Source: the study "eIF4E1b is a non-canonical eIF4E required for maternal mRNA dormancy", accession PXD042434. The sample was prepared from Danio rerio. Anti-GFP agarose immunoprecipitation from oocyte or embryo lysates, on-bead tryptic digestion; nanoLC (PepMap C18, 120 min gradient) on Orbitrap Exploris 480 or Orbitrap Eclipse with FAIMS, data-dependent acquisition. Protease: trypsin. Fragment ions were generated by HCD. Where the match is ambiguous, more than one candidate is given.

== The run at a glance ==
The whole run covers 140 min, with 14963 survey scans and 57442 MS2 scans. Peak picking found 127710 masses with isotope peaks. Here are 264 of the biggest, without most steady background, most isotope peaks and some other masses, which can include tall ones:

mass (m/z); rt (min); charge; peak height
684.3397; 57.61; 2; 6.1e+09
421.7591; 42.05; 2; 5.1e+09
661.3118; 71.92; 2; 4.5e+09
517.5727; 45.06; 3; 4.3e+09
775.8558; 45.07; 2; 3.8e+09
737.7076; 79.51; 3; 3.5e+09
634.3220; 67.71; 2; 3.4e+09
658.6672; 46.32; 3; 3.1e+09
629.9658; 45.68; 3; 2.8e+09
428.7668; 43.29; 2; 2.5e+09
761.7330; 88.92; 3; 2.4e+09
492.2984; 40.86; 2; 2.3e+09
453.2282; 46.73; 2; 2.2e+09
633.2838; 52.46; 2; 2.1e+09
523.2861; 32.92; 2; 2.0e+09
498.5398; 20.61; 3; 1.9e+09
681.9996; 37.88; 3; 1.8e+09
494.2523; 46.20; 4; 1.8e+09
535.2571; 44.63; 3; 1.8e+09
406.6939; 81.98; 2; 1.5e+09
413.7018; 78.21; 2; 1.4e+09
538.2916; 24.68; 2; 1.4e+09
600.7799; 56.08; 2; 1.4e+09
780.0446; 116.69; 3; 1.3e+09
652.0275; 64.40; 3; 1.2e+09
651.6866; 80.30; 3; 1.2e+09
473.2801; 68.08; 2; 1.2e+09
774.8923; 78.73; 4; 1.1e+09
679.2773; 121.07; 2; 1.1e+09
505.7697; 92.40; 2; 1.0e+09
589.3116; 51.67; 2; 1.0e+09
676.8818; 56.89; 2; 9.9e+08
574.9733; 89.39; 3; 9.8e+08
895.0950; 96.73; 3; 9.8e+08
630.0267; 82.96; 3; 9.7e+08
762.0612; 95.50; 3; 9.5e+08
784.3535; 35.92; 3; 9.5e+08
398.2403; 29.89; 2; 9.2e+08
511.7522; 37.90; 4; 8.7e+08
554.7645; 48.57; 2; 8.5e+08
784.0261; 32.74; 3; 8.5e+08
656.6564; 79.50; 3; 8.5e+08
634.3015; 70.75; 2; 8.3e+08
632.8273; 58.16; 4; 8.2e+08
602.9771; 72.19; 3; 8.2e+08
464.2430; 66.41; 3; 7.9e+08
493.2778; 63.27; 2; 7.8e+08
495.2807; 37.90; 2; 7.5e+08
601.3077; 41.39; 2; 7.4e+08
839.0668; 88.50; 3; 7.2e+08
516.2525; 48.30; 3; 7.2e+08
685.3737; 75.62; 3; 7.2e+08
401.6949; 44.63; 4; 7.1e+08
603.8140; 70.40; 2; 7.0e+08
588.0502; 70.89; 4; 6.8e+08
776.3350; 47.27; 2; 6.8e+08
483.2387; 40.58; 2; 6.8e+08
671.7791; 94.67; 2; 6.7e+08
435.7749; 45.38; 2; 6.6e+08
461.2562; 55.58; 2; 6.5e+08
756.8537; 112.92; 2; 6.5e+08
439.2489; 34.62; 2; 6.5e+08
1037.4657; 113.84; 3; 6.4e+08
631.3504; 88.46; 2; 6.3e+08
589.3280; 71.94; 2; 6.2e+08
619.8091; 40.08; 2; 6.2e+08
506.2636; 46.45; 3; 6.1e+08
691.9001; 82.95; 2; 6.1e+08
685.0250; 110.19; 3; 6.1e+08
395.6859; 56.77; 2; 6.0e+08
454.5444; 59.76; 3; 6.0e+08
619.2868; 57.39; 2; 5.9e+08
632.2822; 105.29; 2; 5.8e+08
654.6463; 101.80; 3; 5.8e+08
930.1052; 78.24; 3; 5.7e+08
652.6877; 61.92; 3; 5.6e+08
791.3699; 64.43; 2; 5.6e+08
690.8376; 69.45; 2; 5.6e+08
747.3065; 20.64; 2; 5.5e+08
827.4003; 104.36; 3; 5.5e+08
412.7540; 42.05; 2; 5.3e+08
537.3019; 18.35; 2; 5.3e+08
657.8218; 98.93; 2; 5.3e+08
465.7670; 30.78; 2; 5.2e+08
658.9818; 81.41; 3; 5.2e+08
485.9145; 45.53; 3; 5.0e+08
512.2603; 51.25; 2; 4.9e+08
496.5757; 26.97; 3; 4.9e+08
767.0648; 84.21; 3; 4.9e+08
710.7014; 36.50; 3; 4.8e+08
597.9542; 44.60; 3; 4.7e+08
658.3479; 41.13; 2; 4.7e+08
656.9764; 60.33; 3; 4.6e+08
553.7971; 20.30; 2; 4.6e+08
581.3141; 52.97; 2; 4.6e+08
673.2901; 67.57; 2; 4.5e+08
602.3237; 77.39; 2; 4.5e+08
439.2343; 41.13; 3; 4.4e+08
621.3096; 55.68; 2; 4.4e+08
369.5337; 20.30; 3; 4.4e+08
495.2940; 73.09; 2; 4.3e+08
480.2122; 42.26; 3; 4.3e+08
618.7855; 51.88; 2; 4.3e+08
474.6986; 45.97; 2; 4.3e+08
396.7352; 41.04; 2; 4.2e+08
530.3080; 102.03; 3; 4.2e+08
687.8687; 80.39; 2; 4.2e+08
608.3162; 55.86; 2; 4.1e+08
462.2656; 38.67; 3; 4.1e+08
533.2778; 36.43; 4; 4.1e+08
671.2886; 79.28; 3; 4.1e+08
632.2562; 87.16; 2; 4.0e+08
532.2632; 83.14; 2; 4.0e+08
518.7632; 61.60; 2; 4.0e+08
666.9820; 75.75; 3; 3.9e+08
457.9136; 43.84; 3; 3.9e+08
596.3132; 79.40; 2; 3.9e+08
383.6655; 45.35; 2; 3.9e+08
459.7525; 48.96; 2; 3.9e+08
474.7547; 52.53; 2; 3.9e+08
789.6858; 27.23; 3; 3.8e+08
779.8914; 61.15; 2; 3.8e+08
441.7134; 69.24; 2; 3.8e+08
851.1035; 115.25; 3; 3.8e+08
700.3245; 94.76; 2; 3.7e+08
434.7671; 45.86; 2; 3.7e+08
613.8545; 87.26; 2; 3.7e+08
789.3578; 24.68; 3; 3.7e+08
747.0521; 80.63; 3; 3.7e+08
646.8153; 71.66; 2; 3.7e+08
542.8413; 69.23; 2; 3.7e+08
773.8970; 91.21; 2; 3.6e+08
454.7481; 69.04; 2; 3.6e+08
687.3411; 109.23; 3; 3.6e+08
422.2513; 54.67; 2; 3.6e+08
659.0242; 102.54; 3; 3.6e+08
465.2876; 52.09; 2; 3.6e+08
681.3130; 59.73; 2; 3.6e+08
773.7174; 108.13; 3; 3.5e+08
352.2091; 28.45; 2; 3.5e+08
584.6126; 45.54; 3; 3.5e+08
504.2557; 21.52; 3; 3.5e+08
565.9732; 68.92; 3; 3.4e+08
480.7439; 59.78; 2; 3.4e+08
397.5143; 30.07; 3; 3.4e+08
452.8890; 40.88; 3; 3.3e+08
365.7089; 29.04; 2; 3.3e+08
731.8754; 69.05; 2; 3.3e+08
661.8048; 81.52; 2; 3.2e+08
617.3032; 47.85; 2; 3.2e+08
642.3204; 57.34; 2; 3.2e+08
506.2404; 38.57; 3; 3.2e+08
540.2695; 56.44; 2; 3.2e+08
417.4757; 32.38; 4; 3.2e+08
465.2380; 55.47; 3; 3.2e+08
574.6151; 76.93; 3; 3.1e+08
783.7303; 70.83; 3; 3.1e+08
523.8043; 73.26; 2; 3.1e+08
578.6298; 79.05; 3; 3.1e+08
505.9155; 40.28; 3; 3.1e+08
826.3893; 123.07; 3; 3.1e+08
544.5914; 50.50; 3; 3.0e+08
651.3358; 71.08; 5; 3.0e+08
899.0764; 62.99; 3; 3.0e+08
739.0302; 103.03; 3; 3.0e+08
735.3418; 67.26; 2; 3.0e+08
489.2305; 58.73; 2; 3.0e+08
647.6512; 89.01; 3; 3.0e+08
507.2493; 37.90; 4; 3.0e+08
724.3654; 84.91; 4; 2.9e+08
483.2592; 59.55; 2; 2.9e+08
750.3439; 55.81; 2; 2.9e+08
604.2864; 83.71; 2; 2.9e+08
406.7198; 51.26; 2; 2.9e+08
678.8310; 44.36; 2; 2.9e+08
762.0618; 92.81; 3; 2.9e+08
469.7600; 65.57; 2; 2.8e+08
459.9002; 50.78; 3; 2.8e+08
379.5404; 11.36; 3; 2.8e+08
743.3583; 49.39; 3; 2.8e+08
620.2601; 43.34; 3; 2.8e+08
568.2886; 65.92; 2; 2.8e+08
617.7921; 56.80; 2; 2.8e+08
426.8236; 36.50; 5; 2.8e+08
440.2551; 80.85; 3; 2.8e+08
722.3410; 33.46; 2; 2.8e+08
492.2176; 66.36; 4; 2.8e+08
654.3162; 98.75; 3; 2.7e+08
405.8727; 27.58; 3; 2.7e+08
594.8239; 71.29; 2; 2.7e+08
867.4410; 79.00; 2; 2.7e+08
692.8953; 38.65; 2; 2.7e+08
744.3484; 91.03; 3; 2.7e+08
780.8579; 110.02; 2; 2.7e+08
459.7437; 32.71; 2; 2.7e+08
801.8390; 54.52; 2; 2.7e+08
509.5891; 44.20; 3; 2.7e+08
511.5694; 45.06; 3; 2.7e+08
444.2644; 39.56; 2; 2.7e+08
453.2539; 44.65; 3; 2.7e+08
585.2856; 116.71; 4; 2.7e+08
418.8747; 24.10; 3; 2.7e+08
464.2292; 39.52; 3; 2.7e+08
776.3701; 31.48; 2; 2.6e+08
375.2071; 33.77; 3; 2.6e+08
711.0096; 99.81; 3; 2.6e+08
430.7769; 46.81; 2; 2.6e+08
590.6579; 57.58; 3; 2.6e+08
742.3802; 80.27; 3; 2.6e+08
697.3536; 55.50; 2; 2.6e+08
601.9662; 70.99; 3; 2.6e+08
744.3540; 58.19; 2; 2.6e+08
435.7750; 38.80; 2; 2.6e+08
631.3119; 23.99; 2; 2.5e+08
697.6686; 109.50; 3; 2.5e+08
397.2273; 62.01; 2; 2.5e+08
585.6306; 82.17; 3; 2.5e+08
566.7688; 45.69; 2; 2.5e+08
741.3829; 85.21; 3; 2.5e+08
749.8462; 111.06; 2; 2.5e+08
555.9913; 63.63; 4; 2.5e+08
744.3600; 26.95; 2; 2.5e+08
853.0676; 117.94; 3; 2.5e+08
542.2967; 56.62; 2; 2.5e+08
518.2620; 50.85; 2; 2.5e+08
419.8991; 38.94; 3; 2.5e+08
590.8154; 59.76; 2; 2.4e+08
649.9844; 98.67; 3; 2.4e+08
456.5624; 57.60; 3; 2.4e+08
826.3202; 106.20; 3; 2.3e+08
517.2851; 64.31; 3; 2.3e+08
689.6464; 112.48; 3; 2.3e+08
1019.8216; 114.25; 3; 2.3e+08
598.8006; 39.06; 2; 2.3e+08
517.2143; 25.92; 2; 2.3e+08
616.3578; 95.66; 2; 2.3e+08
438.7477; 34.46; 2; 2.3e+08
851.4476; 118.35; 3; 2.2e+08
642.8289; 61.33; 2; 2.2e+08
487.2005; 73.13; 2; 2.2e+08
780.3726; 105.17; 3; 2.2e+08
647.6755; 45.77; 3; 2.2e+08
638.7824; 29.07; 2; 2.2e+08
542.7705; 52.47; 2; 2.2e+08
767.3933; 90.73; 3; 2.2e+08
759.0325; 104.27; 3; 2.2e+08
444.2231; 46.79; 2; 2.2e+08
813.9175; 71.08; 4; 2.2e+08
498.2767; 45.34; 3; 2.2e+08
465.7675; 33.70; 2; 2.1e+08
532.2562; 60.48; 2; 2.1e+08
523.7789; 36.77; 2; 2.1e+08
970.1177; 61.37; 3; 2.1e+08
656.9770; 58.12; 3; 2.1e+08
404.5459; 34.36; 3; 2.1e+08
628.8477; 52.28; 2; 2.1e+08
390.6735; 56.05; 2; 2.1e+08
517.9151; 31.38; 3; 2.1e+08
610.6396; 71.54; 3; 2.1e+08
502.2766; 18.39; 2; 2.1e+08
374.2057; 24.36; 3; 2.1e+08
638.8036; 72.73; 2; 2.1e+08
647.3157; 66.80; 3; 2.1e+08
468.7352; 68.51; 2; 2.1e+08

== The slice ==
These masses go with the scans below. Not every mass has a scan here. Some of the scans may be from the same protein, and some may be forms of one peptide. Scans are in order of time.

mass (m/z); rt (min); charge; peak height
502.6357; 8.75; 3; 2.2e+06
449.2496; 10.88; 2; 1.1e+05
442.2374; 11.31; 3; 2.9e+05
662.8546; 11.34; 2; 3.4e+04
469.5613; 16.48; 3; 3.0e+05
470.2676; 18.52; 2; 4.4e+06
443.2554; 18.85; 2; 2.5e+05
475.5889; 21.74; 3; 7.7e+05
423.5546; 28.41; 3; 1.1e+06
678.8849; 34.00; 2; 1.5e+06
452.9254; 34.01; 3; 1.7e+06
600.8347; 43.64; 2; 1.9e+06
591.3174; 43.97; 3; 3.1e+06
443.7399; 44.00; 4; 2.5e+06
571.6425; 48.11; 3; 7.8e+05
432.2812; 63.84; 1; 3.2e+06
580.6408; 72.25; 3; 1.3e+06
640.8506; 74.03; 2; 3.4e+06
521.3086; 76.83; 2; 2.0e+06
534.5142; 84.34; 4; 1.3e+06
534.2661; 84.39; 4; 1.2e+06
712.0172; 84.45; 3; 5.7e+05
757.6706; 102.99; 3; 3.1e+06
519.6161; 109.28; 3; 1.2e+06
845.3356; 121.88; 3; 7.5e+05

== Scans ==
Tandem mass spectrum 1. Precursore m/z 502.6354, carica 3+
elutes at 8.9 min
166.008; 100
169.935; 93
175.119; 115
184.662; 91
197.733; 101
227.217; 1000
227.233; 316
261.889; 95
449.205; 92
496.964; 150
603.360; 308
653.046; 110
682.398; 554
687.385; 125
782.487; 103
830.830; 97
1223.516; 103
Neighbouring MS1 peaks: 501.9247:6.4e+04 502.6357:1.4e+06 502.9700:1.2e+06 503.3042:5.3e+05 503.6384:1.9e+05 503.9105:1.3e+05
Matched peaks: no assignments
Likeliest peptide: not identified

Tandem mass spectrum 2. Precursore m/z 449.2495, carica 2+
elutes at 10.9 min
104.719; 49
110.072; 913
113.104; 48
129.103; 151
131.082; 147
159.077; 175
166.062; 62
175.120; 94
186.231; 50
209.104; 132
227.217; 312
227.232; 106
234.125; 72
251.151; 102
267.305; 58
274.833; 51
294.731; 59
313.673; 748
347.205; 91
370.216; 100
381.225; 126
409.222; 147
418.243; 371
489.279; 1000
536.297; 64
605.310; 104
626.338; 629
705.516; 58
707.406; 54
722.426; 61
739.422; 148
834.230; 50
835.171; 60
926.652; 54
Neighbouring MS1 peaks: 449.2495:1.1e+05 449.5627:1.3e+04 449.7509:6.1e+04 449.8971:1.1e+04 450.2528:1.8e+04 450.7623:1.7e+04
Matched peaks: 175.120: y1 +R, 347.205: y3 +AT, 418.243: y4 +A, 489.279: y5 +A, 626.338: y6 +H, 313.673: y6²⁺, 739.422: y7 +L, 370.216: y7²⁺, 159.077: b2 +SA, 409.222: b4 +LH, 131.082: a2, 381.225: a4, 209.104: internal HA, 251.151: internal LH, 110.072: imm. H
Likeliest peptide: SALHAAATR
Estimated probability: 99%
Source protein: Ankycorbin (rai14, F1R8J7)

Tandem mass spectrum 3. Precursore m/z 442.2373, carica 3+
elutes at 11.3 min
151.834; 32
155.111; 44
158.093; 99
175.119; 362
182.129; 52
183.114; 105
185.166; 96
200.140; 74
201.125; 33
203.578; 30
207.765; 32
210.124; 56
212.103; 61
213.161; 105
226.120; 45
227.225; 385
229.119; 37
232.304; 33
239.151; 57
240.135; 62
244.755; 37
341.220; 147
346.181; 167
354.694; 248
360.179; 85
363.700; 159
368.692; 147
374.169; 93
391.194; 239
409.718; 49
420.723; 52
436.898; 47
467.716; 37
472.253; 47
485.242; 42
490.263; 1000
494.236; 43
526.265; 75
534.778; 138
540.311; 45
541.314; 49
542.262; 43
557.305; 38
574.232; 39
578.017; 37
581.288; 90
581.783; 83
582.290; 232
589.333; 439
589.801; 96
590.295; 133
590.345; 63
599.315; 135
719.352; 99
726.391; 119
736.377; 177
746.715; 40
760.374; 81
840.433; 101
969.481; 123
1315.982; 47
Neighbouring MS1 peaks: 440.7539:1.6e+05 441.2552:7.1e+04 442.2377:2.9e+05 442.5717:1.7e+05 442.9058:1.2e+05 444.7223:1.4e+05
Matched peaks: 175.119: y1 +R, 391.194: y3 +SE, 490.263: y4 +V, 589.333: y5 +V, 726.391: y6 +H, 363.700: y6²⁺, 840.433: y7 +N, 420.723: y7²⁺, 969.481: y8 +E, 485.242: y8²⁺, 534.778: y9²⁺ +V, 599.315: b5, 736.377: b6 +H, 368.692: b6²⁺, 158.093: y1-NH3, 374.169: y3-NH3, 472.253: y4-H2O, 354.694: y6-H2O²⁺, 526.265: y9-NH3²⁺, 589.801: y10-H2O²⁺, 590.295: y10-NH3²⁺, 239.151: b2-H2O, 240.135: b2-NH3, 582.290: b5-NH3, 719.352: b6-NH3, 360.179: b6-NH3²⁺, 201.125: internal VE-CO, 229.119: internal VE
Likeliest peptide: KQVENHVVSER
Estimated probability: 99%
Source protein: Ankycorbin (rai14, F1R8J7)

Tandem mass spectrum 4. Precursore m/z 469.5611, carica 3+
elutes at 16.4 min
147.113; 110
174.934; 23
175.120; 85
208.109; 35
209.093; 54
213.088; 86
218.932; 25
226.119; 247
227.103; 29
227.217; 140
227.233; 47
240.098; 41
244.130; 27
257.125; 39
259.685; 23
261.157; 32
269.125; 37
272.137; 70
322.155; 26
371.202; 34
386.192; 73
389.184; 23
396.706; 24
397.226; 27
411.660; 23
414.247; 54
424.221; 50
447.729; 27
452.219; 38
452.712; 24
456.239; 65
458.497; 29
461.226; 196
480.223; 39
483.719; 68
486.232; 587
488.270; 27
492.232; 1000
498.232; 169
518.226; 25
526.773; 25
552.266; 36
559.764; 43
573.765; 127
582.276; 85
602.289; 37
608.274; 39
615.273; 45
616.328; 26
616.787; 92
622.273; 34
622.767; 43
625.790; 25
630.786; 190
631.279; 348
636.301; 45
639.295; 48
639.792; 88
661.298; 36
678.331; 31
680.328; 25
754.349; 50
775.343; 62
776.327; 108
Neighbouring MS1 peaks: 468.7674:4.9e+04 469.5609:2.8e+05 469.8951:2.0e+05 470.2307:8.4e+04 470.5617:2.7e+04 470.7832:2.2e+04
Matched peaks: 147.113: y1 +K, 261.157: y2 +N, 424.221: y3 +Y, 636.301: y5 +PD, 396.706: y6²⁺ +R, 461.226: y7²⁺ +E, 625.790: y10²⁺ +DVD, 272.137: b2 +RD, 371.202: b3 +V, 486.232: b4 +D, 615.273: b5 +E, 386.192: b6²⁺ +R, 492.232: b8²⁺ +PD, 573.765: b9²⁺ +Y, 630.786: b10²⁺ +N, 244.130: y2-NH3, 452.219: y7-H2O²⁺, 452.712: y7-NH3²⁺, 559.764: y9-NH3²⁺, 616.787: y10-H2O²⁺, 754.349: b6-NH3, 483.719: b8-NH3²⁺, 622.273: b10-NH3²⁺, 213.088: internal PD, 498.232: internal DERP
Likeliest peptide: RDVDERPDYNK
Estimated probability: 99%
Source protein: Zinc finger protein 638 isoform X1 (znf638, A0AC58G3M4)

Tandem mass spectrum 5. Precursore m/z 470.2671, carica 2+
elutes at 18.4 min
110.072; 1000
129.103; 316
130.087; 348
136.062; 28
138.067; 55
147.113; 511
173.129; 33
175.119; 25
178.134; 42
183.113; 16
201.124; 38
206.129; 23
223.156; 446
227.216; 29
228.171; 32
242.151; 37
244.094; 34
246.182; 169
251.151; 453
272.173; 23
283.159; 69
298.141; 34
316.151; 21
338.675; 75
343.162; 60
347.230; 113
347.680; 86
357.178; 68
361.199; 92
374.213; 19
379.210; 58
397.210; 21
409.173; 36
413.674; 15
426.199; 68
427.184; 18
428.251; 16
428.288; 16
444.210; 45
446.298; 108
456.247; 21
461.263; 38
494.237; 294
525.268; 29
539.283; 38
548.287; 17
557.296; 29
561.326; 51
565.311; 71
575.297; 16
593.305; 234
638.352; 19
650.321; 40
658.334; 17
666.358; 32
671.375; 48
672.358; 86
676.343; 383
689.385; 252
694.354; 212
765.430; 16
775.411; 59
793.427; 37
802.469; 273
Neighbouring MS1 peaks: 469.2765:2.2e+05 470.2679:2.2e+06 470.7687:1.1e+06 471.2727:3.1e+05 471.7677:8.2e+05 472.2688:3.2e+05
Matched peaks: 147.113: y1 +K, 246.182: y2 +V, 347.230: y3 +T, 446.298: y4 +V, 561.326: y5 +D, 689.385: y6 +Q, 802.469: y7 +L, 251.151: b2 +HL, 379.210: b3 +Q, 494.237: b4 +D, 593.305: b5 +V, 694.354: b6 +T, 347.680: b6²⁺, 793.427: b7 +V, 397.210: b7²⁺, 129.103: y1-H2O, 130.087: y1-NH3, 228.171: y2-H2O, 428.288: y4-H2O, 671.375: y6-H2O, 672.358: y6-NH3, 361.199: b3-H2O, 575.297: b5-H2O, 676.343: b6-H2O, 338.675: b6-H2O²⁺, 775.411: b7-H2O, 223.156: a2, 565.311: a5, 666.358: a6, 765.430: a7, 461.263: precursor-H2O²⁺, 173.129: internal VT-CO, 183.113: internal VT-H2O, 201.124: internal VT, 242.151: internal LQ, 244.094: internal QD, 298.141: internal DVT-H2O, 316.151: internal DVT, 343.162: internal QDV, 357.178: internal LQD, 444.210: internal QDVT, 456.247: internal LQDV, 110.072: imm. H
Likeliest peptide: HLQDVTVK
Estimated probability: 99%
Source protein: Nucleosome assembly protein 1-like 4a (nap1l4a, A0A2R8Q4J7)

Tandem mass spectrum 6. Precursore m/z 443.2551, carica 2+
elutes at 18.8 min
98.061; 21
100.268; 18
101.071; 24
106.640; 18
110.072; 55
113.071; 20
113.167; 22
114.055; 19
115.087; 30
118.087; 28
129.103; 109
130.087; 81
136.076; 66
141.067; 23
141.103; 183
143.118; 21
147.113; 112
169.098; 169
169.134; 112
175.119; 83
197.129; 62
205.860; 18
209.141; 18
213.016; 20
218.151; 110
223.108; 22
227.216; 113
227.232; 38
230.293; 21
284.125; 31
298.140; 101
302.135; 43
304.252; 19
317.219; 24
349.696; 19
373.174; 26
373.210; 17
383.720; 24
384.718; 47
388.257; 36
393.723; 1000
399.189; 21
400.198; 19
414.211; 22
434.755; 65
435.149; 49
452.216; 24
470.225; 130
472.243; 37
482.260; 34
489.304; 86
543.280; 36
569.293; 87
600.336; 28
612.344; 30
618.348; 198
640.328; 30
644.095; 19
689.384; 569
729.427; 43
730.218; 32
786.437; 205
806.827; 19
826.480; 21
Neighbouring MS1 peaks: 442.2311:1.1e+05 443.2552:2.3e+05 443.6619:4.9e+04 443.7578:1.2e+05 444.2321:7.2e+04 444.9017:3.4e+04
Matched peaks: 147.113: y1 +K, 218.151: y2 +A, 317.219: y3 +V, 388.257: y4 +A, 489.304: y5 +T, 618.348: y6 +E, 689.384: y7 +A, 786.437: y8 +P, 393.723: y8²⁺, 197.129: b2 +VP, 569.293: b6, 129.103: y1-H2O, 130.087: y1-NH3, 600.336: y6-H2O, 384.718: y8-H2O²⁺, 169.134: a2, 141.103: internal PA-CO, 169.098: internal PA, 284.125: internal AET-H2O, 298.140: internal PAE, 302.135: internal AET, 373.174: internal AETA, 399.189: internal PAET, 470.225: internal PAETA
Likeliest peptide: VPAETAVAK
Estimated probability: 99%
Source protein: Zinc finger protein 638 isoform X1 (znf638, A0AC58G3M4)

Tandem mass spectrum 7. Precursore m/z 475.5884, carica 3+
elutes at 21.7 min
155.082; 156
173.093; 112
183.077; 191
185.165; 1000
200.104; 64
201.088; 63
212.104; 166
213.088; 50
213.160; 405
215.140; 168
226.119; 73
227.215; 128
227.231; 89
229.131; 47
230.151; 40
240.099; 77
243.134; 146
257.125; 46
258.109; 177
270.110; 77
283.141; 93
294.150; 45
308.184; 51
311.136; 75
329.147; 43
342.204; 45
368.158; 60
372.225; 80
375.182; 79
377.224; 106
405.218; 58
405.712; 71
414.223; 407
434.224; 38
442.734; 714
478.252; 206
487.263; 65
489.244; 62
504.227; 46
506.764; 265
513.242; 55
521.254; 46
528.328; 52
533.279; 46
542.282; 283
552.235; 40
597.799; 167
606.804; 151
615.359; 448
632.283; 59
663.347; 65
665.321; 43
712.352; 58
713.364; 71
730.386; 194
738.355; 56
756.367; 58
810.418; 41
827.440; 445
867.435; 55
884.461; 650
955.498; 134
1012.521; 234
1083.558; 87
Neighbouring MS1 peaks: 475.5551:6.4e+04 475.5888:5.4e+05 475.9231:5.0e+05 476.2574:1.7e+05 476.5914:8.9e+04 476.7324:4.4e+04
Matched peaks: 372.225: y3 +PQK, 528.328: y4 +R, 615.359: y5 +S, 308.184: y5²⁺, 730.386: y6 +D, 827.440: y7 +P, 414.223: y7²⁺, 884.461: y8 +G, 442.734: y8²⁺, 955.498: y9 +A, 478.252: y9²⁺, 1012.521: y10 +G, 506.764: y10²⁺, 1083.558: y11 +A, 542.282: y11²⁺, 606.804: y12²⁺ +E, 663.347: y13²⁺ +L, 213.160: b2 +VL, 342.204: b3 +E, 713.364: y6-NH3, 810.418: y7-NH3, 405.218: y7-H2O²⁺, 405.712: y7-NH3²⁺, 867.435: y8-NH3, 434.224: y8-NH3²⁺, 533.279: y11-H2O²⁺, 597.799: y12-H2O²⁺, 185.165: a2, 155.082: internal GP, 173.093: internal EA-CO, 183.077: internal EA-H2O, 200.104: internal AGA, 201.088: internal EA, 213.088: internal PD, 215.140: internal LE-CO, 226.119: internal PQ, 240.099: internal EAG-H2O, 243.134: internal LE, 257.125: internal AGAG, 258.109: internal EAG, 270.110: internal GPD, 283.141: internal GAGP, 329.147: internal EAGA
Likeliest peptide: VLEAGAGPDSRPQK
Estimated probability: 99%
Source protein: peptidylprolyl isomerase (fkbp8, Q6P3J6)

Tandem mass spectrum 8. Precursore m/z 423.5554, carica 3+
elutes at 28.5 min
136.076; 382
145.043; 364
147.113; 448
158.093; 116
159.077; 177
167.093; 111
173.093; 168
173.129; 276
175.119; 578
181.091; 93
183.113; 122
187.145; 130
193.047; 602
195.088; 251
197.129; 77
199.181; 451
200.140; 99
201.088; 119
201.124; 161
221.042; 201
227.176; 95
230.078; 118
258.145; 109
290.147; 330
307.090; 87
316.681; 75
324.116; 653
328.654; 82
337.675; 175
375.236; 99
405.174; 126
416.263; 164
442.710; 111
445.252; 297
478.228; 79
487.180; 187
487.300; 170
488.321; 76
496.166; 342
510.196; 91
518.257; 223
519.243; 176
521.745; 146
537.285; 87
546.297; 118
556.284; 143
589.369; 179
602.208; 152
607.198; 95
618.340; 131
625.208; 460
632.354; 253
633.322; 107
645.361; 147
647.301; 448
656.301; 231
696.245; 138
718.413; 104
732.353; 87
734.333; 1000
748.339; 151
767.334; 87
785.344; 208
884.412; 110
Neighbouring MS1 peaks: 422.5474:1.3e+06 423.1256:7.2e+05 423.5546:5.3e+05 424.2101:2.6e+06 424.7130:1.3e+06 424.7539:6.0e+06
Matched peaks: 147.113: y1 +K, 167.093: y3²⁺ +AD, 519.243: y5 +GE, 656.301: y6 +H, 328.654: y6²⁺, 785.344: y7 +E, 884.412: y8 +V, 442.710: y8²⁺, 478.228: y9²⁺ +A, 521.745: y10²⁺ +S, 227.176: b2 +LL, 767.334: y7-H2O, 199.181: a2
Likeliest peptide: LLSAVEHGEADK
Estimated probability: 99%
Source protein: Ankycorbin (rai14, F1R8J7)

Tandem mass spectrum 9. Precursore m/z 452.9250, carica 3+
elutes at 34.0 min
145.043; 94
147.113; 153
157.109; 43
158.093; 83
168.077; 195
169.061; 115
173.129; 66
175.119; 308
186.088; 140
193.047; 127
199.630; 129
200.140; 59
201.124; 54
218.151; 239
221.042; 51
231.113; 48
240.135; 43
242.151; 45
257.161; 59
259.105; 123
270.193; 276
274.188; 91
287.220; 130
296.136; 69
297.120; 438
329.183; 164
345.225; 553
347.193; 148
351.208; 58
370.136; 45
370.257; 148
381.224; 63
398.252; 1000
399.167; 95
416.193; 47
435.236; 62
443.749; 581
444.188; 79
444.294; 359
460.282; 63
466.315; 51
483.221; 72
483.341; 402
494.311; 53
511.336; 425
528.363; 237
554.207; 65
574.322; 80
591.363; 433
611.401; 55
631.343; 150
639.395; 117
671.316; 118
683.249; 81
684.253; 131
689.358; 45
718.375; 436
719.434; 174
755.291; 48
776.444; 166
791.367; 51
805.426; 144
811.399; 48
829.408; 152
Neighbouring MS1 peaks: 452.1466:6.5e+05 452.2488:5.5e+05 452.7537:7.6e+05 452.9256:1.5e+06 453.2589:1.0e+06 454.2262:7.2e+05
Matched peaks: 147.113: y1 +K, 218.151: y2 +A, 347.193: y3 +E, 460.282: y4 +I, 574.322: y5 +N, 631.343: y6 +G, 718.375: y7 +S, 270.193: b2 +RL, 398.252: b3 +Q, 199.630: b3²⁺, 511.336: b4 +L, 639.395: b5 +Q, 200.140: y2-H2O, 201.124: y2-NH3, 329.183: y3-H2O, 829.408: y8-NH3, 381.224: b3-NH3, 494.311: b4-NH3, 370.257: a3, 483.341: a4, 611.401: a5, 259.105: internal SGN
Likeliest peptide: RLQLQSGNIEAK
Estimated probability: 99%
Source protein: Nucleosome assembly protein 1-like 4a (nap1l4a, A0A2R8Q4J7)
Looks chimeric with: QGQFVAVR, charge 2, m/z 452.76; its peaks: 175.119: y1, 186.088: b2, 274.188: y2, 345.225: y3, 444.294: y4, 591.363: y5, 776.444: y7

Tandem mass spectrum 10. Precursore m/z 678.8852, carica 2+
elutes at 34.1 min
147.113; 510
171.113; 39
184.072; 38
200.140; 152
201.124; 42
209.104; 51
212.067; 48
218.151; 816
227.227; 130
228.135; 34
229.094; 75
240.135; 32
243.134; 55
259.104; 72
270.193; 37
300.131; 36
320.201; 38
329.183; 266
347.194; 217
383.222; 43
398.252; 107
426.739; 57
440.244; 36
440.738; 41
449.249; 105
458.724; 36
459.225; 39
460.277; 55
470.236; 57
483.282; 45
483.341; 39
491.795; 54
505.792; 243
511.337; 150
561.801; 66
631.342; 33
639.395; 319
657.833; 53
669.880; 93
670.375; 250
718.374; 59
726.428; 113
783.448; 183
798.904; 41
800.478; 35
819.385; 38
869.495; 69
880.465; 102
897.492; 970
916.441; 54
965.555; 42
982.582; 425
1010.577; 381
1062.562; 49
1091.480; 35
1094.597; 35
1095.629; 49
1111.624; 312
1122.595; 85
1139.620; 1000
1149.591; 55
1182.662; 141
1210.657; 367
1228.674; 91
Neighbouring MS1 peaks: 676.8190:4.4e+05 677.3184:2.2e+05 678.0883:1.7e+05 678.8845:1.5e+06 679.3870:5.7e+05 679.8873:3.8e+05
Same neutral mass as scan 9, at another charge and at about the same time. Recurring here: that scan's b4, b5, y1, y2, y3, y4, y6 and y7.
Matched peaks: 147.113: y1 +K, 218.151: y2 +A, 347.194: y3 +E, 460.277: y4 +I, 631.342: y6 +GN, 718.374: y7 +S, 270.193: b2 +RL, 398.252: b3 +Q, 511.337: b4 +L, 639.395: b5 +Q, 726.428: b6 +S, 783.448: b7 +G, 897.492: b8 +N, 449.249: b8²⁺, 1010.577: b9 +I, 505.792: b9²⁺, 1139.620: b10 +E, 1210.657: b11 +A, 200.140: y2-H2O, 201.124: y2-NH3, 329.183: y3-H2O, 383.222: b7-H2O²⁺, 880.465: b8-NH3, 440.244: b8-H2O²⁺, 440.738: b8-NH3²⁺, 1122.595: b10-NH3, 561.801: b10-NH3²⁺, 483.341: a4, 869.495: a8, 982.582: a9, 1111.624: a10, 1182.662: a11, 669.880: precursor-H2O²⁺, 670.375: precursor-NH3²⁺, 228.135: internal NI, 243.134: internal IE, 259.104: internal SGN
Likeliest peptide: RLQLQSGNIEAK
Estimated probability: 99%
Source protein: Nucleosome assembly protein 1-like 4a (nap1l4a, A0A2R8Q4J7)

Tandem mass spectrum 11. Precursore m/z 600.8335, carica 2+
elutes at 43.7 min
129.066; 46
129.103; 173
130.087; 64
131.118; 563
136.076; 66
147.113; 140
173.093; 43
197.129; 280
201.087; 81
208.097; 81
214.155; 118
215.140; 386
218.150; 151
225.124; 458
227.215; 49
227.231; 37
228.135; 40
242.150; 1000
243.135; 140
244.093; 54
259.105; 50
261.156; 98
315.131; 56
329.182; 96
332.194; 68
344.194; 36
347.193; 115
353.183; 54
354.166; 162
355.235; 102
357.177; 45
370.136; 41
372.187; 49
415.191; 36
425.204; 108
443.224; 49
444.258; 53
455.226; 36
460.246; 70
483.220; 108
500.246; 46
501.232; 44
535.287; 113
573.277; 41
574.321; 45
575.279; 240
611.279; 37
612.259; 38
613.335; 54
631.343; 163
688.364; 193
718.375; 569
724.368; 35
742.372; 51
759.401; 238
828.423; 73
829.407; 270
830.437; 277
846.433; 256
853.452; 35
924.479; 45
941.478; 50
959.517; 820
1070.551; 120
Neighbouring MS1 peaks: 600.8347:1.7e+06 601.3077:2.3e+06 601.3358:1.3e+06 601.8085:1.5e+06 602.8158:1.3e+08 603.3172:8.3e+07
Compared with scan 9, this peptide measures about 156.10 Da lighter. Recurring here: that scan's y1, y2, y3, y5, y6 and y7. Moved by the same mass: that scan's b3 to 242.150 (b2 here), b4 to 355.235 (b3 here).
Matched peaks: 147.113: y1 +K, 218.150: y2 +A, 347.193: y3 +E, 574.321: y5 +NI, 631.343: y6 +G, 718.375: y7 +S, 846.433: y8 +Q, 959.517: y9 +L, 242.150: b2 +LQ, 355.235: b3 +L, 129.103: y1-H2O, 130.087: y1-NH3, 329.182: y3-H2O, 613.335: y6-H2O, 828.423: y8-H2O, 829.407: y8-NH3, 1070.551: y10-NH3, 535.287: y10-H2O²⁺, 225.124: b2-NH3, 724.368: b7-NH3, 214.155: a2, 173.093: internal EA-CO, 201.087: internal EA, 228.135: internal NI, 259.105: internal SGN, 357.177: internal NIE, 372.187: internal SGNI
Likeliest peptide: LQLQSGNIEAK
Estimated probability: 99%
Source protein: Nucleosome assembly protein 1-like 4a (nap1l4a, A0A2R8Q4J7)
Looks chimeric with: ELEAAIDQANK, charge 2, m/z 601.31; its peaks: 243.135: b2, 261.156: y2, 332.194: y3, 575.279: y5, 688.364: y6, 759.401: y7, 830.437: y8

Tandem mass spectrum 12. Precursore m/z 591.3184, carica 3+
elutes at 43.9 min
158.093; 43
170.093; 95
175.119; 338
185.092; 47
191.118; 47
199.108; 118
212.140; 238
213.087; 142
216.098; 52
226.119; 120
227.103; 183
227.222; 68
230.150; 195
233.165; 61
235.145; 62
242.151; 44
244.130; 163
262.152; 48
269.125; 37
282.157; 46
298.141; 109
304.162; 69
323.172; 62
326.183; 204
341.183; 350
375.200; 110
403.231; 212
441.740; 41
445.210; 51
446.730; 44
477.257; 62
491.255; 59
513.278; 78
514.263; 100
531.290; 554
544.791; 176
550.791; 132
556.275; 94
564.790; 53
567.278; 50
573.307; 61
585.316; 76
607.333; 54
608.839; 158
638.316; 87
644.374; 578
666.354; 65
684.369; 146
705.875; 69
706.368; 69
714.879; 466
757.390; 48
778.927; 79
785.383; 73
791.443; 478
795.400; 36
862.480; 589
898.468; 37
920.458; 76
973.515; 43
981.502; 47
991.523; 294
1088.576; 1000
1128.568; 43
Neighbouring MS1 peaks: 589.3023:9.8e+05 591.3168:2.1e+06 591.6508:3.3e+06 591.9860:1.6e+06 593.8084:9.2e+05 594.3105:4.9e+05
Matched peaks: 175.119: y1 +R, 304.162: y2 +E, 403.231: y3 +V, 531.290: y4 +Q, 644.374: y5 +L, 791.443: y6 +F, 862.480: y7 +A, 991.523: y8 +E, 1088.576: y9 +P, 544.791: y9²⁺, 608.839: y10²⁺ +K, 666.354: y11²⁺ +D, 714.879: y12²⁺ +P, 778.927: y13²⁺ +K, 216.098: b3 +GGT, 556.275: b6 +KPD, 684.369: b7 +K, 981.502: b10 +PEA, 491.255: b10²⁺, 1128.568: b11 +F, 564.790: b11²⁺, 158.093: y1-NH3, 513.278: y4-H2O, 514.263: y4-NH3, 973.515: y8-H2O, 705.875: y12-H2O²⁺, 706.368: y12-NH3²⁺, 326.183: b4-H2O, 446.730: b9-H2O²⁺, 585.316: precursor-H2O³⁺, 185.092: internal PD-CO, 199.108: internal PE-CO, 212.140: internal TK-H2O, 213.087: internal PD, 227.103: internal PE, 230.150: internal TK, 242.151: internal LQ, 244.130: internal DK, 298.141: internal PEA, 341.183: internal KPD, 445.210: internal PEAF, 567.278: internal PDKPE, 638.316: internal PDKPEA
Likeliest peptide: GGTKPDKPEAFLQVER
Estimated probability: 99%
Source protein: Nucleosome assembly protein 1-like 4a (nap1l4a, A0A2R8Q4J7)

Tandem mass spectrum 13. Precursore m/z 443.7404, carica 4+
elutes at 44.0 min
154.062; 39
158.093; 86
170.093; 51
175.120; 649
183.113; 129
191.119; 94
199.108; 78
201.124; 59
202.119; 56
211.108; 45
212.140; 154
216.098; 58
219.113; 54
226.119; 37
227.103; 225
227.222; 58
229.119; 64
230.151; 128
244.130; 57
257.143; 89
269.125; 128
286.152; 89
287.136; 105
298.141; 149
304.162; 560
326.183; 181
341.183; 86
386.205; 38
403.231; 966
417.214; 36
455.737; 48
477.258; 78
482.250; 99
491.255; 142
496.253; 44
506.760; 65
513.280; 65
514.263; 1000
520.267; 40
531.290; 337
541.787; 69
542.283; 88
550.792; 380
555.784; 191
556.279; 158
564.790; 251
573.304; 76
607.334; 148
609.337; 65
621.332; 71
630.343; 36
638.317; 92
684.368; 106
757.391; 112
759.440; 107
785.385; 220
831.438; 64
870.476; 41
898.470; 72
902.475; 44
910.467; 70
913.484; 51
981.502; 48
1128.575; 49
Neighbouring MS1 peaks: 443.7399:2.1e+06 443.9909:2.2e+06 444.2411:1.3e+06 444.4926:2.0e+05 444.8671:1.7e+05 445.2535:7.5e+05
Same neutral mass as scan 12, at another charge and at about the same time. Shared peaks include that scan's b10, b10²⁺, b11, b11²⁺, y1, y2, y3 and y4.
Matched peaks: 175.120: y1 +R, 304.162: y2 +E, 403.231: y3 +V, 202.119: y3²⁺, 531.290: y4 +Q, 216.098: b3 +GGT, 556.279: b6 +KPD, 684.368: b7 +K, 910.467: b9 +PE, 455.737: b9²⁺, 981.502: b10 +A, 491.255: b10²⁺, 1128.575: b11 +F, 564.790: b11²⁺, 621.332: b12²⁺ +L, 158.093: y1-NH3, 286.152: y2-H2O, 287.136: y2-NH3, 386.205: y3-NH3, 513.280: y4-H2O, 514.263: y4-NH3, 257.143: y4-H2O²⁺, 326.183: b4-H2O, 482.250: b10-H2O²⁺, 555.784: b11-H2O²⁺, 191.119: internal AF-CO, 199.108: internal PE-CO, 201.124: internal VE-CO, 211.108: internal VE-H2O, 212.140: internal TK-H2O, 219.113: internal AF, 227.103: internal PE, 229.119: internal VE, 230.151: internal TK, 244.130: internal DK, 298.141: internal PEA, 341.183: internal KPD, 638.317: internal PDKPEA
Likeliest peptide: GGTKPDKPEAFLQVER
Estimated probability: 99%
Source protein: Nucleosome assembly protein 1-like 4a (nap1l4a, A0A2R8Q4J7)

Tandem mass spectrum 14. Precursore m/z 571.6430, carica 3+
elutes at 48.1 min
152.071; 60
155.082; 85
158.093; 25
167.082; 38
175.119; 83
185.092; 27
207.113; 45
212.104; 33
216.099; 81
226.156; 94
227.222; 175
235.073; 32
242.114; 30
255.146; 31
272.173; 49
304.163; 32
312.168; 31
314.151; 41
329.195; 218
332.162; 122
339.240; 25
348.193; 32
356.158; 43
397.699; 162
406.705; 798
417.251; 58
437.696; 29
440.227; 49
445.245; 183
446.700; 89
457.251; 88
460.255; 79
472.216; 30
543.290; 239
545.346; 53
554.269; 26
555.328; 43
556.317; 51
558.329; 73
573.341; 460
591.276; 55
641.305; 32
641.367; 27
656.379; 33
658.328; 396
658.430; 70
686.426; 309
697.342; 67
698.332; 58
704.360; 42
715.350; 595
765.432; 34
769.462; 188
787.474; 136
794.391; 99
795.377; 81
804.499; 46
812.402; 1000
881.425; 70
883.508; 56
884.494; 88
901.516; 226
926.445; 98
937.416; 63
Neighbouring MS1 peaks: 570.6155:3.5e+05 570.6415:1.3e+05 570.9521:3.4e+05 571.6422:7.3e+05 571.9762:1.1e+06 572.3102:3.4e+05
Matched peaks: no assignments
Likeliest peptide: unassigned

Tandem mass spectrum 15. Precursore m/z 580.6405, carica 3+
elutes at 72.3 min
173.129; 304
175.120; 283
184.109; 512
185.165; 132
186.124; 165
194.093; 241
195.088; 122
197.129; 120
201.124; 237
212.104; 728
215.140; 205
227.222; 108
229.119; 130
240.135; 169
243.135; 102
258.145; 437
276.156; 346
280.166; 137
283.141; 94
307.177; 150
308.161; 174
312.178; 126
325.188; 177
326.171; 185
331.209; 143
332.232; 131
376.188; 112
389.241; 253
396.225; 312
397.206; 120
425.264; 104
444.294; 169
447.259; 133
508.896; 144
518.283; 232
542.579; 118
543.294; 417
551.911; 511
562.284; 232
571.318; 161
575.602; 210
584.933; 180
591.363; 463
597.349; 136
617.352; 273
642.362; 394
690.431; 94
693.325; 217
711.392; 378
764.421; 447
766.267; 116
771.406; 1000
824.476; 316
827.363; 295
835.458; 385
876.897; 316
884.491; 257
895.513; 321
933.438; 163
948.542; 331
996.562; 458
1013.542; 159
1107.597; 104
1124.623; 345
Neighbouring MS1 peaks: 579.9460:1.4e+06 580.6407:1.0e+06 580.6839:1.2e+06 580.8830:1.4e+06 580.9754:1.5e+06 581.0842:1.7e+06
Matched peaks: 175.120: y1 +R, 312.178: y2 +H, 425.264: y3 +L, 597.349: y5 +TA, 711.392: y6 +N, 824.476: y7 +L, 895.513: y8 +A, 996.562: y9 +T, 1124.623: y10 +Q, 201.124: b2 +LS, 258.145: b3 +G, 1107.597: y10-NH3, 240.135: b3-H2O, 173.129: a2
Likeliest peptide: LSGSGDVQTALNTALHR
Estimated probability: 99%
Source protein: Ankycorbin (rai14, F1R8J7)

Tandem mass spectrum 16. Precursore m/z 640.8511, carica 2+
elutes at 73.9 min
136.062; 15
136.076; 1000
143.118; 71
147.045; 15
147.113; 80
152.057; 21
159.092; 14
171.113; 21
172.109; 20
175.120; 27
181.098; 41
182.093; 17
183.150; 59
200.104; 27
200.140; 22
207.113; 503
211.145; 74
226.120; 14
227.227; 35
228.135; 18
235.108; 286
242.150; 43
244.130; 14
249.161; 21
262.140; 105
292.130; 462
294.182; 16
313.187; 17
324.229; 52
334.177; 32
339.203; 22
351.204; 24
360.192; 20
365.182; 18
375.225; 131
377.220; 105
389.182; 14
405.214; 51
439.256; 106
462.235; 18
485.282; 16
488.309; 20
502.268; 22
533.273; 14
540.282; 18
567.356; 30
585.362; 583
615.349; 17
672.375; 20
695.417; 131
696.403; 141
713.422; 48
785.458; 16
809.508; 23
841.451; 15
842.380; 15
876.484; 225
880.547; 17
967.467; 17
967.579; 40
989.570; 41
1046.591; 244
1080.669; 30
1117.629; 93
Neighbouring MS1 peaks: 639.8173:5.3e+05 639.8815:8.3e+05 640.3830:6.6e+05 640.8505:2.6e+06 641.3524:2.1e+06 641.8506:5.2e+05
Matched peaks: 147.113: y1 +K, 262.140: y2 +D, 375.225: y3 +L, 488.309: y4 +I, 585.362: y5 +P, 713.422: y6 +Q, 876.484: y7 +Y, 989.570: y8 +L, 1046.591: y9 +G, 1117.629: y10 +A, 235.108: b2 +YA, 292.130: b3 +G, 405.214: b4 +L, 244.130: y2-H2O, 567.356: y5-H2O, 695.417: y6-H2O, 207.113: a2, 377.220: a4, 143.118: internal GL-CO, 171.113: internal GL, 183.150: internal PI-CO, 211.145: internal PI, 226.120: internal QP, 242.150: internal AGL, 324.229: internal PIL, 334.177: internal GLY, 339.203: internal QPI, 389.182: internal YQP, 439.256: internal PILD, 462.235: internal GLYQ, 502.268: internal LYQP, 136.076: imm. Y
Likeliest peptide: YAGLYQPILDK
Estimated probability: 99%
Source protein: Nucleosome assembly protein 1-like 4a (nap1l4a, A0A2R8Q4J7)

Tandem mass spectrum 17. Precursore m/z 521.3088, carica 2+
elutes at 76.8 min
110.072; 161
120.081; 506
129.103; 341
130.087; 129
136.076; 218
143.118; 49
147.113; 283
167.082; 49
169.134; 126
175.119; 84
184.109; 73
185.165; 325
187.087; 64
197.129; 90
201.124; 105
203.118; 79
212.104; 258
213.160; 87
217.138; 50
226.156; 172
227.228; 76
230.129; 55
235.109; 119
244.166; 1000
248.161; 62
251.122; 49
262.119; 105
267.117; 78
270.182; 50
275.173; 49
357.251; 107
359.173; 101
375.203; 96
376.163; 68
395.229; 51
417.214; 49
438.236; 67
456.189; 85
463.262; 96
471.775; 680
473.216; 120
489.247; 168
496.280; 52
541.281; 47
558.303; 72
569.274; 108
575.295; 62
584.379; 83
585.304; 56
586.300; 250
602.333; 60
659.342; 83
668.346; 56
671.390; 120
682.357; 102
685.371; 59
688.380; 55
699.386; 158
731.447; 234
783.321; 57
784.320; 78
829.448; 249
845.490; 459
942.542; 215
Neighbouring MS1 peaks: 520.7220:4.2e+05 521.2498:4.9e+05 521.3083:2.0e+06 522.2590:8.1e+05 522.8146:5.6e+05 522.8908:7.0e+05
Matched peaks: 147.113: y1 +K, 244.166: y2 +P, 357.251: y3 +L, 584.379: y5 +NL, 731.447: y6 +F, 845.490: y7 +N, 942.542: y8 +P, 471.775: y8²⁺, 197.129: b2 +VP, 685.371: b6, 129.103: y1-H2O, 130.087: y1-NH3, 226.156: y2-H2O, 463.262: y8-NH3²⁺, 668.346: b6-NH3, 169.134: a2, 184.109: internal PN-CO, 212.104: internal PN, 262.119: internal NF, 359.173: internal PNF, 375.203: internal FNL, 376.163: internal NFN, 473.216: internal PNFN, 489.247: internal NFNL, 586.300: internal PNFNL, 699.386: internal PNFNLL, 120.081: imm. F
Likeliest peptide: VPNFNLLPK
Estimated probability: 99%
Source protein: Nucleosome assembly protein 1-like 4a (nap1l4a, A0A2R8Q4J7)

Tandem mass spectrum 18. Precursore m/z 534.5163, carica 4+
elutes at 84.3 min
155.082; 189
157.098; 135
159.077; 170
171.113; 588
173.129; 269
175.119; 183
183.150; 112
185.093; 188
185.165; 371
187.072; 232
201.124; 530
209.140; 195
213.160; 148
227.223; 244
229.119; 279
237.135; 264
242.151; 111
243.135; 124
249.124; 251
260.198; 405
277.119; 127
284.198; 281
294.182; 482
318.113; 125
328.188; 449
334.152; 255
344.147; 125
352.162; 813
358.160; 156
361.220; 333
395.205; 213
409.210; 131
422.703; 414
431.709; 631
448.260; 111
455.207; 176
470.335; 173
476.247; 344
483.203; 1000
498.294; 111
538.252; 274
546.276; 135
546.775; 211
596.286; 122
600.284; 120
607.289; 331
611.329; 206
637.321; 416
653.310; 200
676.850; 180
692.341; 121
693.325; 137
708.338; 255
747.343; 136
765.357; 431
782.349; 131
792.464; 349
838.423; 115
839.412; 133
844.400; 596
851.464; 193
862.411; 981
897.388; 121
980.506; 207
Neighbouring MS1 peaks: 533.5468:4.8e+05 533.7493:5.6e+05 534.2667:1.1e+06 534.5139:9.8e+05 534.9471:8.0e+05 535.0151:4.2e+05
Matched peaks: 260.198: y2 +LK, 470.335: y4 +PI, 851.464: y7 +HDE, 980.506: y8 +E, 611.329: y10²⁺ +LQ, 676.850: y11²⁺ +M, 237.135: b2 +HV, 352.162: b3 +D, 483.203: b4 +M, 596.286: b5 +L, 653.310: b6 +G, 782.349: b7 +E, 546.276: y9-NH3²⁺, 334.152: b3-H2O, 209.140: a2, 455.207: a4, 318.113: internal GEM, 546.775: y9-NH3²⁺ 13C
Likeliest peptide: HVDMLGEMLQEHDEPILK selected as M+1
Estimated probability: 99%
Source protein: Nucleosome assembly protein 1-like 4a (nap1l4a, A0A2R8Q4J7)

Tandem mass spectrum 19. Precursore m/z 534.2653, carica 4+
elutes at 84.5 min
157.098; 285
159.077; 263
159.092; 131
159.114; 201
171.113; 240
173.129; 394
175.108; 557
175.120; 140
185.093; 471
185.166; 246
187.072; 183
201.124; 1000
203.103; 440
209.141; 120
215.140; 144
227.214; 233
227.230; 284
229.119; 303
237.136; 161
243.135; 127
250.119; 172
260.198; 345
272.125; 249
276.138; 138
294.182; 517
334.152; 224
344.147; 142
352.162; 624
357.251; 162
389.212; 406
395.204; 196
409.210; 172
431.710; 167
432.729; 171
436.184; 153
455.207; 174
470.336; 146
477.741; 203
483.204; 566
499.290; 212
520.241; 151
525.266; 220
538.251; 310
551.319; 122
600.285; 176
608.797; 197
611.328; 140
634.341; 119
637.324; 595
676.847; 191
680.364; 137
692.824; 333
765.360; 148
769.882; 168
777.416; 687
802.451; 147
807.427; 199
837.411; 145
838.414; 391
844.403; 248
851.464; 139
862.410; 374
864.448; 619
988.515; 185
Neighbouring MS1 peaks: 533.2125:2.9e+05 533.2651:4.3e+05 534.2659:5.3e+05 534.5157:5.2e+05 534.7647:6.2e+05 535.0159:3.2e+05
Matched peaks: 260.198: y2 +LK, 470.336: y4 +PI, 851.464: y7 +HDE, 611.328: y10²⁺ +LQE, 676.847: y11²⁺ +M, 769.882: y13²⁺ +GE, 237.136: b2 +HV, 352.162: b3 +D, 483.204: b4 +M, 334.152: b3-H2O, 209.141: a2, 455.207: a4
Likeliest peptide: HVDMLGEMLQEHDEPILK
Estimated probability: 95%
Source protein: Nucleosome assembly protein 1-like 4a (nap1l4a, A0A2R8Q4J7)
Looks chimeric with: M[Oxidation]KLEADLHNMQGLVEDFK, charge 4, m/z 534.26; its peaks: 276.138: b2, 294.182: y2, 409.210: y3, 538.251: y4, 637.324: y5, 807.427: y7

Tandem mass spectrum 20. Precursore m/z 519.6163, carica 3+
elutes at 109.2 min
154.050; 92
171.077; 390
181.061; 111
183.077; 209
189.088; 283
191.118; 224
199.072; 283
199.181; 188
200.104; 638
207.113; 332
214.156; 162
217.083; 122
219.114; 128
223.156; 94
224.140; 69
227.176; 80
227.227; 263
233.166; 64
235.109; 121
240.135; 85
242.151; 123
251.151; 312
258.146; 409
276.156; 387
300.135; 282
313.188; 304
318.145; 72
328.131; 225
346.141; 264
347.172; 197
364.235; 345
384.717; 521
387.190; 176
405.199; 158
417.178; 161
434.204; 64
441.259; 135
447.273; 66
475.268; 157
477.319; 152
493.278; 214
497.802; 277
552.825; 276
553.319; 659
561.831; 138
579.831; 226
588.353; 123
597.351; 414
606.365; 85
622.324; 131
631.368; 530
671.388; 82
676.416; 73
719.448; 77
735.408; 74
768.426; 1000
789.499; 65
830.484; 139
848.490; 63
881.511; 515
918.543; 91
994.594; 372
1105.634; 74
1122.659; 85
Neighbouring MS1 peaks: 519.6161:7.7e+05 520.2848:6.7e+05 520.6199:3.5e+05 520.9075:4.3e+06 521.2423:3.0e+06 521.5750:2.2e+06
Matched peaks: 276.156: y2 +EK, 405.199: y3 +E, 631.368: y5 +LL, 768.426: y6 +H, 384.717: y6²⁺, 881.511: y7 +I, 441.259: y7²⁺, 994.594: y8 +L, 497.802: y8²⁺, 1122.659: y9 +Q, 561.831: y9²⁺, 597.351: y10²⁺ +A, 217.083: b2 +ES, 258.146: y2-H2O, 387.190: y3-H2O, 1105.634: y9-NH3, 552.825: y9-H2O²⁺, 553.319: y9-NH3²⁺, 199.072: b2-H2O, 346.141: b3-H2O, 417.178: b4-H2O, 189.088: a2, 191.118: internal FA-CO, 199.181: internal LI-CO, 200.104: internal AQ, 207.113: internal SF-CO, 214.156: internal QL-CO, 219.114: internal FA, 223.156: internal IH-CO, 227.176: internal LI, 235.109: internal SF, 242.151: internal QL, 251.151: internal IH, 313.188: internal AQL, 347.172: internal FAQ, 364.235: internal LIH, 434.204: internal SFAQ, 477.319: internal LIHL, 493.278: internal HLLE
Likeliest peptide: ESFAQLIHLLEEK
Estimated probability: 99%
Source protein: ADP-ribosylation factor-like protein 15 (arl15b, F1RDR4)

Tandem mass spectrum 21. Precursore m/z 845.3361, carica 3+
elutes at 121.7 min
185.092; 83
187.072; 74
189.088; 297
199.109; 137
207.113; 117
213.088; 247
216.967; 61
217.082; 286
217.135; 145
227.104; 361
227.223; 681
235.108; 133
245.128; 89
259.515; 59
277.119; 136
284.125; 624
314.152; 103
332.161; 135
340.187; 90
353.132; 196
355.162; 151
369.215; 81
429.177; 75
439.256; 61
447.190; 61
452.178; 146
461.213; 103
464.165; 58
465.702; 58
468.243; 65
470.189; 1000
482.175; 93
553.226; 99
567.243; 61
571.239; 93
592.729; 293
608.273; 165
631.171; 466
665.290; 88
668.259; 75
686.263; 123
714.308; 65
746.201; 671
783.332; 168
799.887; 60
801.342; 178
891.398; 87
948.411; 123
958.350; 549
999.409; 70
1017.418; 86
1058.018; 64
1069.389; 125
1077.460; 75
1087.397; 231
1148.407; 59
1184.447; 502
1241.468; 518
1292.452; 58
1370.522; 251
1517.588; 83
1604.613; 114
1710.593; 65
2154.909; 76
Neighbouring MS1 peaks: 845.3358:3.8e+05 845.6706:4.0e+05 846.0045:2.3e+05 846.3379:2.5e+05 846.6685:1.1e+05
Matched peaks: 353.132: y3 +GC[+45.9877]K, 482.175: y4 +E, 631.171: y5 +C[+45.9877], 746.201: y6 +D, 958.350: y8 +IV, 1087.397: y9 +E, 1184.447: y10 +P, 592.729: y10²⁺, 1241.468: y11 +G, 1370.522: y12 +E, 1517.588: y13 +F, 1604.613: y14 +S, 217.082: b2 +SE, 571.239: b6, 686.263: b7 +D, 1017.418: b10 +PFS, 464.165: y4-H2O, 1069.389: y9-H2O, 553.226: b6-H2O, 668.259: b7-H2O, 999.409: b10-H2O, 189.088: a2, 185.092: internal PD-CO, 187.072: internal DA, 199.109: internal EP-CO, 207.113: internal FS-CO, 213.088: internal PD, 217.135: internal PF-CO, 227.104: internal EP, 235.108: internal FS, 245.128: internal PF, 277.119: internal FE, 284.125: internal PDA, 314.152: internal PFS-H2O, 332.161: internal PFS, 340.187: internal PEI, 355.162: internal PDAA, 439.256: internal PEIV, 447.190: internal DPFS, 470.189: internal PDAAD, 567.243: internal PDAADP, 608.273: internal PFSFE, 665.290: internal PFSFEG
Likeliest peptide: SEPDAADPFSFEGPEIVDC[+45.9877]EGC[+45.9877]K
Estimated probability: 90%
Source protein: Nucleosome assembly protein 1-like 4a (nap1l4a, A0A2R8Q4J7)

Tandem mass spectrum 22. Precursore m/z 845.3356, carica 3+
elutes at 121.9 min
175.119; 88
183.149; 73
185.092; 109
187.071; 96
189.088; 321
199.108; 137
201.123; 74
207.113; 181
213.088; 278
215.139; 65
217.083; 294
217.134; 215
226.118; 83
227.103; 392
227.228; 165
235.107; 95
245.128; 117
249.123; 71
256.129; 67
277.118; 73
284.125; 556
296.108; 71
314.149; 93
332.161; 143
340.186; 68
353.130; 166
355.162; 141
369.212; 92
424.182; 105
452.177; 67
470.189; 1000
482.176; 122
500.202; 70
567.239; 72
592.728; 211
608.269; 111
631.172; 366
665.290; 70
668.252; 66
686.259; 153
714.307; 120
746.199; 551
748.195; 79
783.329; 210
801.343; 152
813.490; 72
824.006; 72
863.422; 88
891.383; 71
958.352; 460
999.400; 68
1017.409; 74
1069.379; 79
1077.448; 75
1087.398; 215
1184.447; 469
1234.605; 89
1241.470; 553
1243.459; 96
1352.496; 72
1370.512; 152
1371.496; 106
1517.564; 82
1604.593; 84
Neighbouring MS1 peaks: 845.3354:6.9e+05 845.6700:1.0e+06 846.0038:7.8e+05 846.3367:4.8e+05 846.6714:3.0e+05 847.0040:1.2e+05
Same precursor as scan 21 and at about the same time. Shared peaks include scan 21's y8, y9, y10, y10²⁺, y11, y12, y13 and y14.
Matched peaks: 296.108: y2 +C[+45.9877]K, 353.130: y3 +G, 482.176: y4 +E, 631.172: y5 +C[+45.9877], 746.199: y6 +D, 958.352: y8 +IV, 1087.398: y9 +E, 1184.447: y10 +P, 592.728: y10²⁺, 1241.470: y11 +G, 1370.512: y12 +E, 1517.564: y13 +F, 1604.593: y14 +S, 217.083: b2 +SE, 500.202: b5 +PDA, 686.259: b7 +AD, 783.329: b8 +P, 1017.409: b10 +FS, 1069.379: y9-H2O, 1352.496: y12-H2O, 668.252: b7-H2O, 999.400: b10-H2O, 189.088: a2, 185.092: internal PD-CO, 187.071: internal DA, 199.108: internal EP-CO, 207.113: internal FS-CO, 213.088: internal PD, 217.134: internal PF-CO, 227.103: internal EP, 235.107: internal FS, 245.128: internal PF, 249.123: internal FE-CO, 277.118: internal FE, 284.125: internal PDA, 314.149: internal PFS-H2O, 332.161: internal PFS, 340.186: internal PEI, 355.162: internal PDAA, 470.189: internal PDAAD, 567.239: internal PDAADP, 608.269: internal PFSFE, 665.290: internal PFSFEG
Likeliest peptide: SEPDAADPFSFEGPEIVDC[+45.9877]EGC[+45.9877]K
Estimated probability: 90%
Source protein: Nucleosome assembly protein 1-like 4a (nap1l4a, A0A2R8Q4J7)

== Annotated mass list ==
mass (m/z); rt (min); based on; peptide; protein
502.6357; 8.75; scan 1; not assigned; -
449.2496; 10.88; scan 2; SALHAAATR; rai14
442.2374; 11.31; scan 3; KQVENHVVSER; rai14
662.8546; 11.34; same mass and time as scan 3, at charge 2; KQVENHVVSER; rai14
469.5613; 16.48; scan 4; RDVDERPDYNK; znf638
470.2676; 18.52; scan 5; HLQDVTVK; nap1l4a
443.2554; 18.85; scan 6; VPAETAVAK; znf638
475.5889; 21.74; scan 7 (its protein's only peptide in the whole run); VLEAGAGPDSRPQK; fkbp8 (rests on one peptide)
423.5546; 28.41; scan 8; LLSAVEHGEADK; rai14
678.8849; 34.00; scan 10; RLQLQSGNIEAK; nap1l4a
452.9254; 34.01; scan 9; RLQLQSGNIEAK; nap1l4a
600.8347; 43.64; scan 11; LQLQSGNIEAK; nap1l4a
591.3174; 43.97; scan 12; GGTKPDKPEAFLQVER; nap1l4a
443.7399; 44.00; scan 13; GGTKPDKPEAFLQVER; nap1l4a
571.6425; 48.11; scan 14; not assigned; -
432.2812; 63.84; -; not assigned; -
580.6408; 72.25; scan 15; LSGSGDVQTALNTALHR; rai14
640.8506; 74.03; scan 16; YAGLYQPILDK; nap1l4a
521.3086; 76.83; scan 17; VPNFNLLPK; nap1l4a
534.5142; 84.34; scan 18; HVDMLGEMLQEHDEPILK selected as M+1; nap1l4a
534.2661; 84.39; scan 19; HVDMLGEMLQEHDEPILK; nap1l4a
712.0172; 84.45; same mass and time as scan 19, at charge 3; HVDMLGEMLQEHDEPILK; nap1l4a
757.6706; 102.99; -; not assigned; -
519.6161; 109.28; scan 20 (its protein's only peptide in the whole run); ESFAQLIHLLEEK; arl15b (rests on one peptide)
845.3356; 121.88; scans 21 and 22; SEPDAADPFSFEGPEIVDC[+45.9877]EGC[+45.9877]K; nap1l4a

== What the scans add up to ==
- Scans 2, 3, 8 and 15: 4 peptides of Ankycorbin (rai14, F1R8J7). These scans cover residues 23-34, 55-63, 227-243 and 875-885 of its 988 residues.
- Scans 4 and 6: 2 peptides of Zinc finger protein 638 isoform X1 (znf638, A0AC58G3M4). These scans cover residues 340-350 and 922-930 of its 2307 residues.
- Scans 5, 9, 10, 11, 12, 13, 16, 17, 18, 19, 21 and 22: 8 peptides of Nucleosome assembly protein 1-like 4a (nap1l4a, A0A2R8Q4J7). These scans cover residues 14-38, 49-60, 72-82, 145-170 and 205-227 of its 359 residues.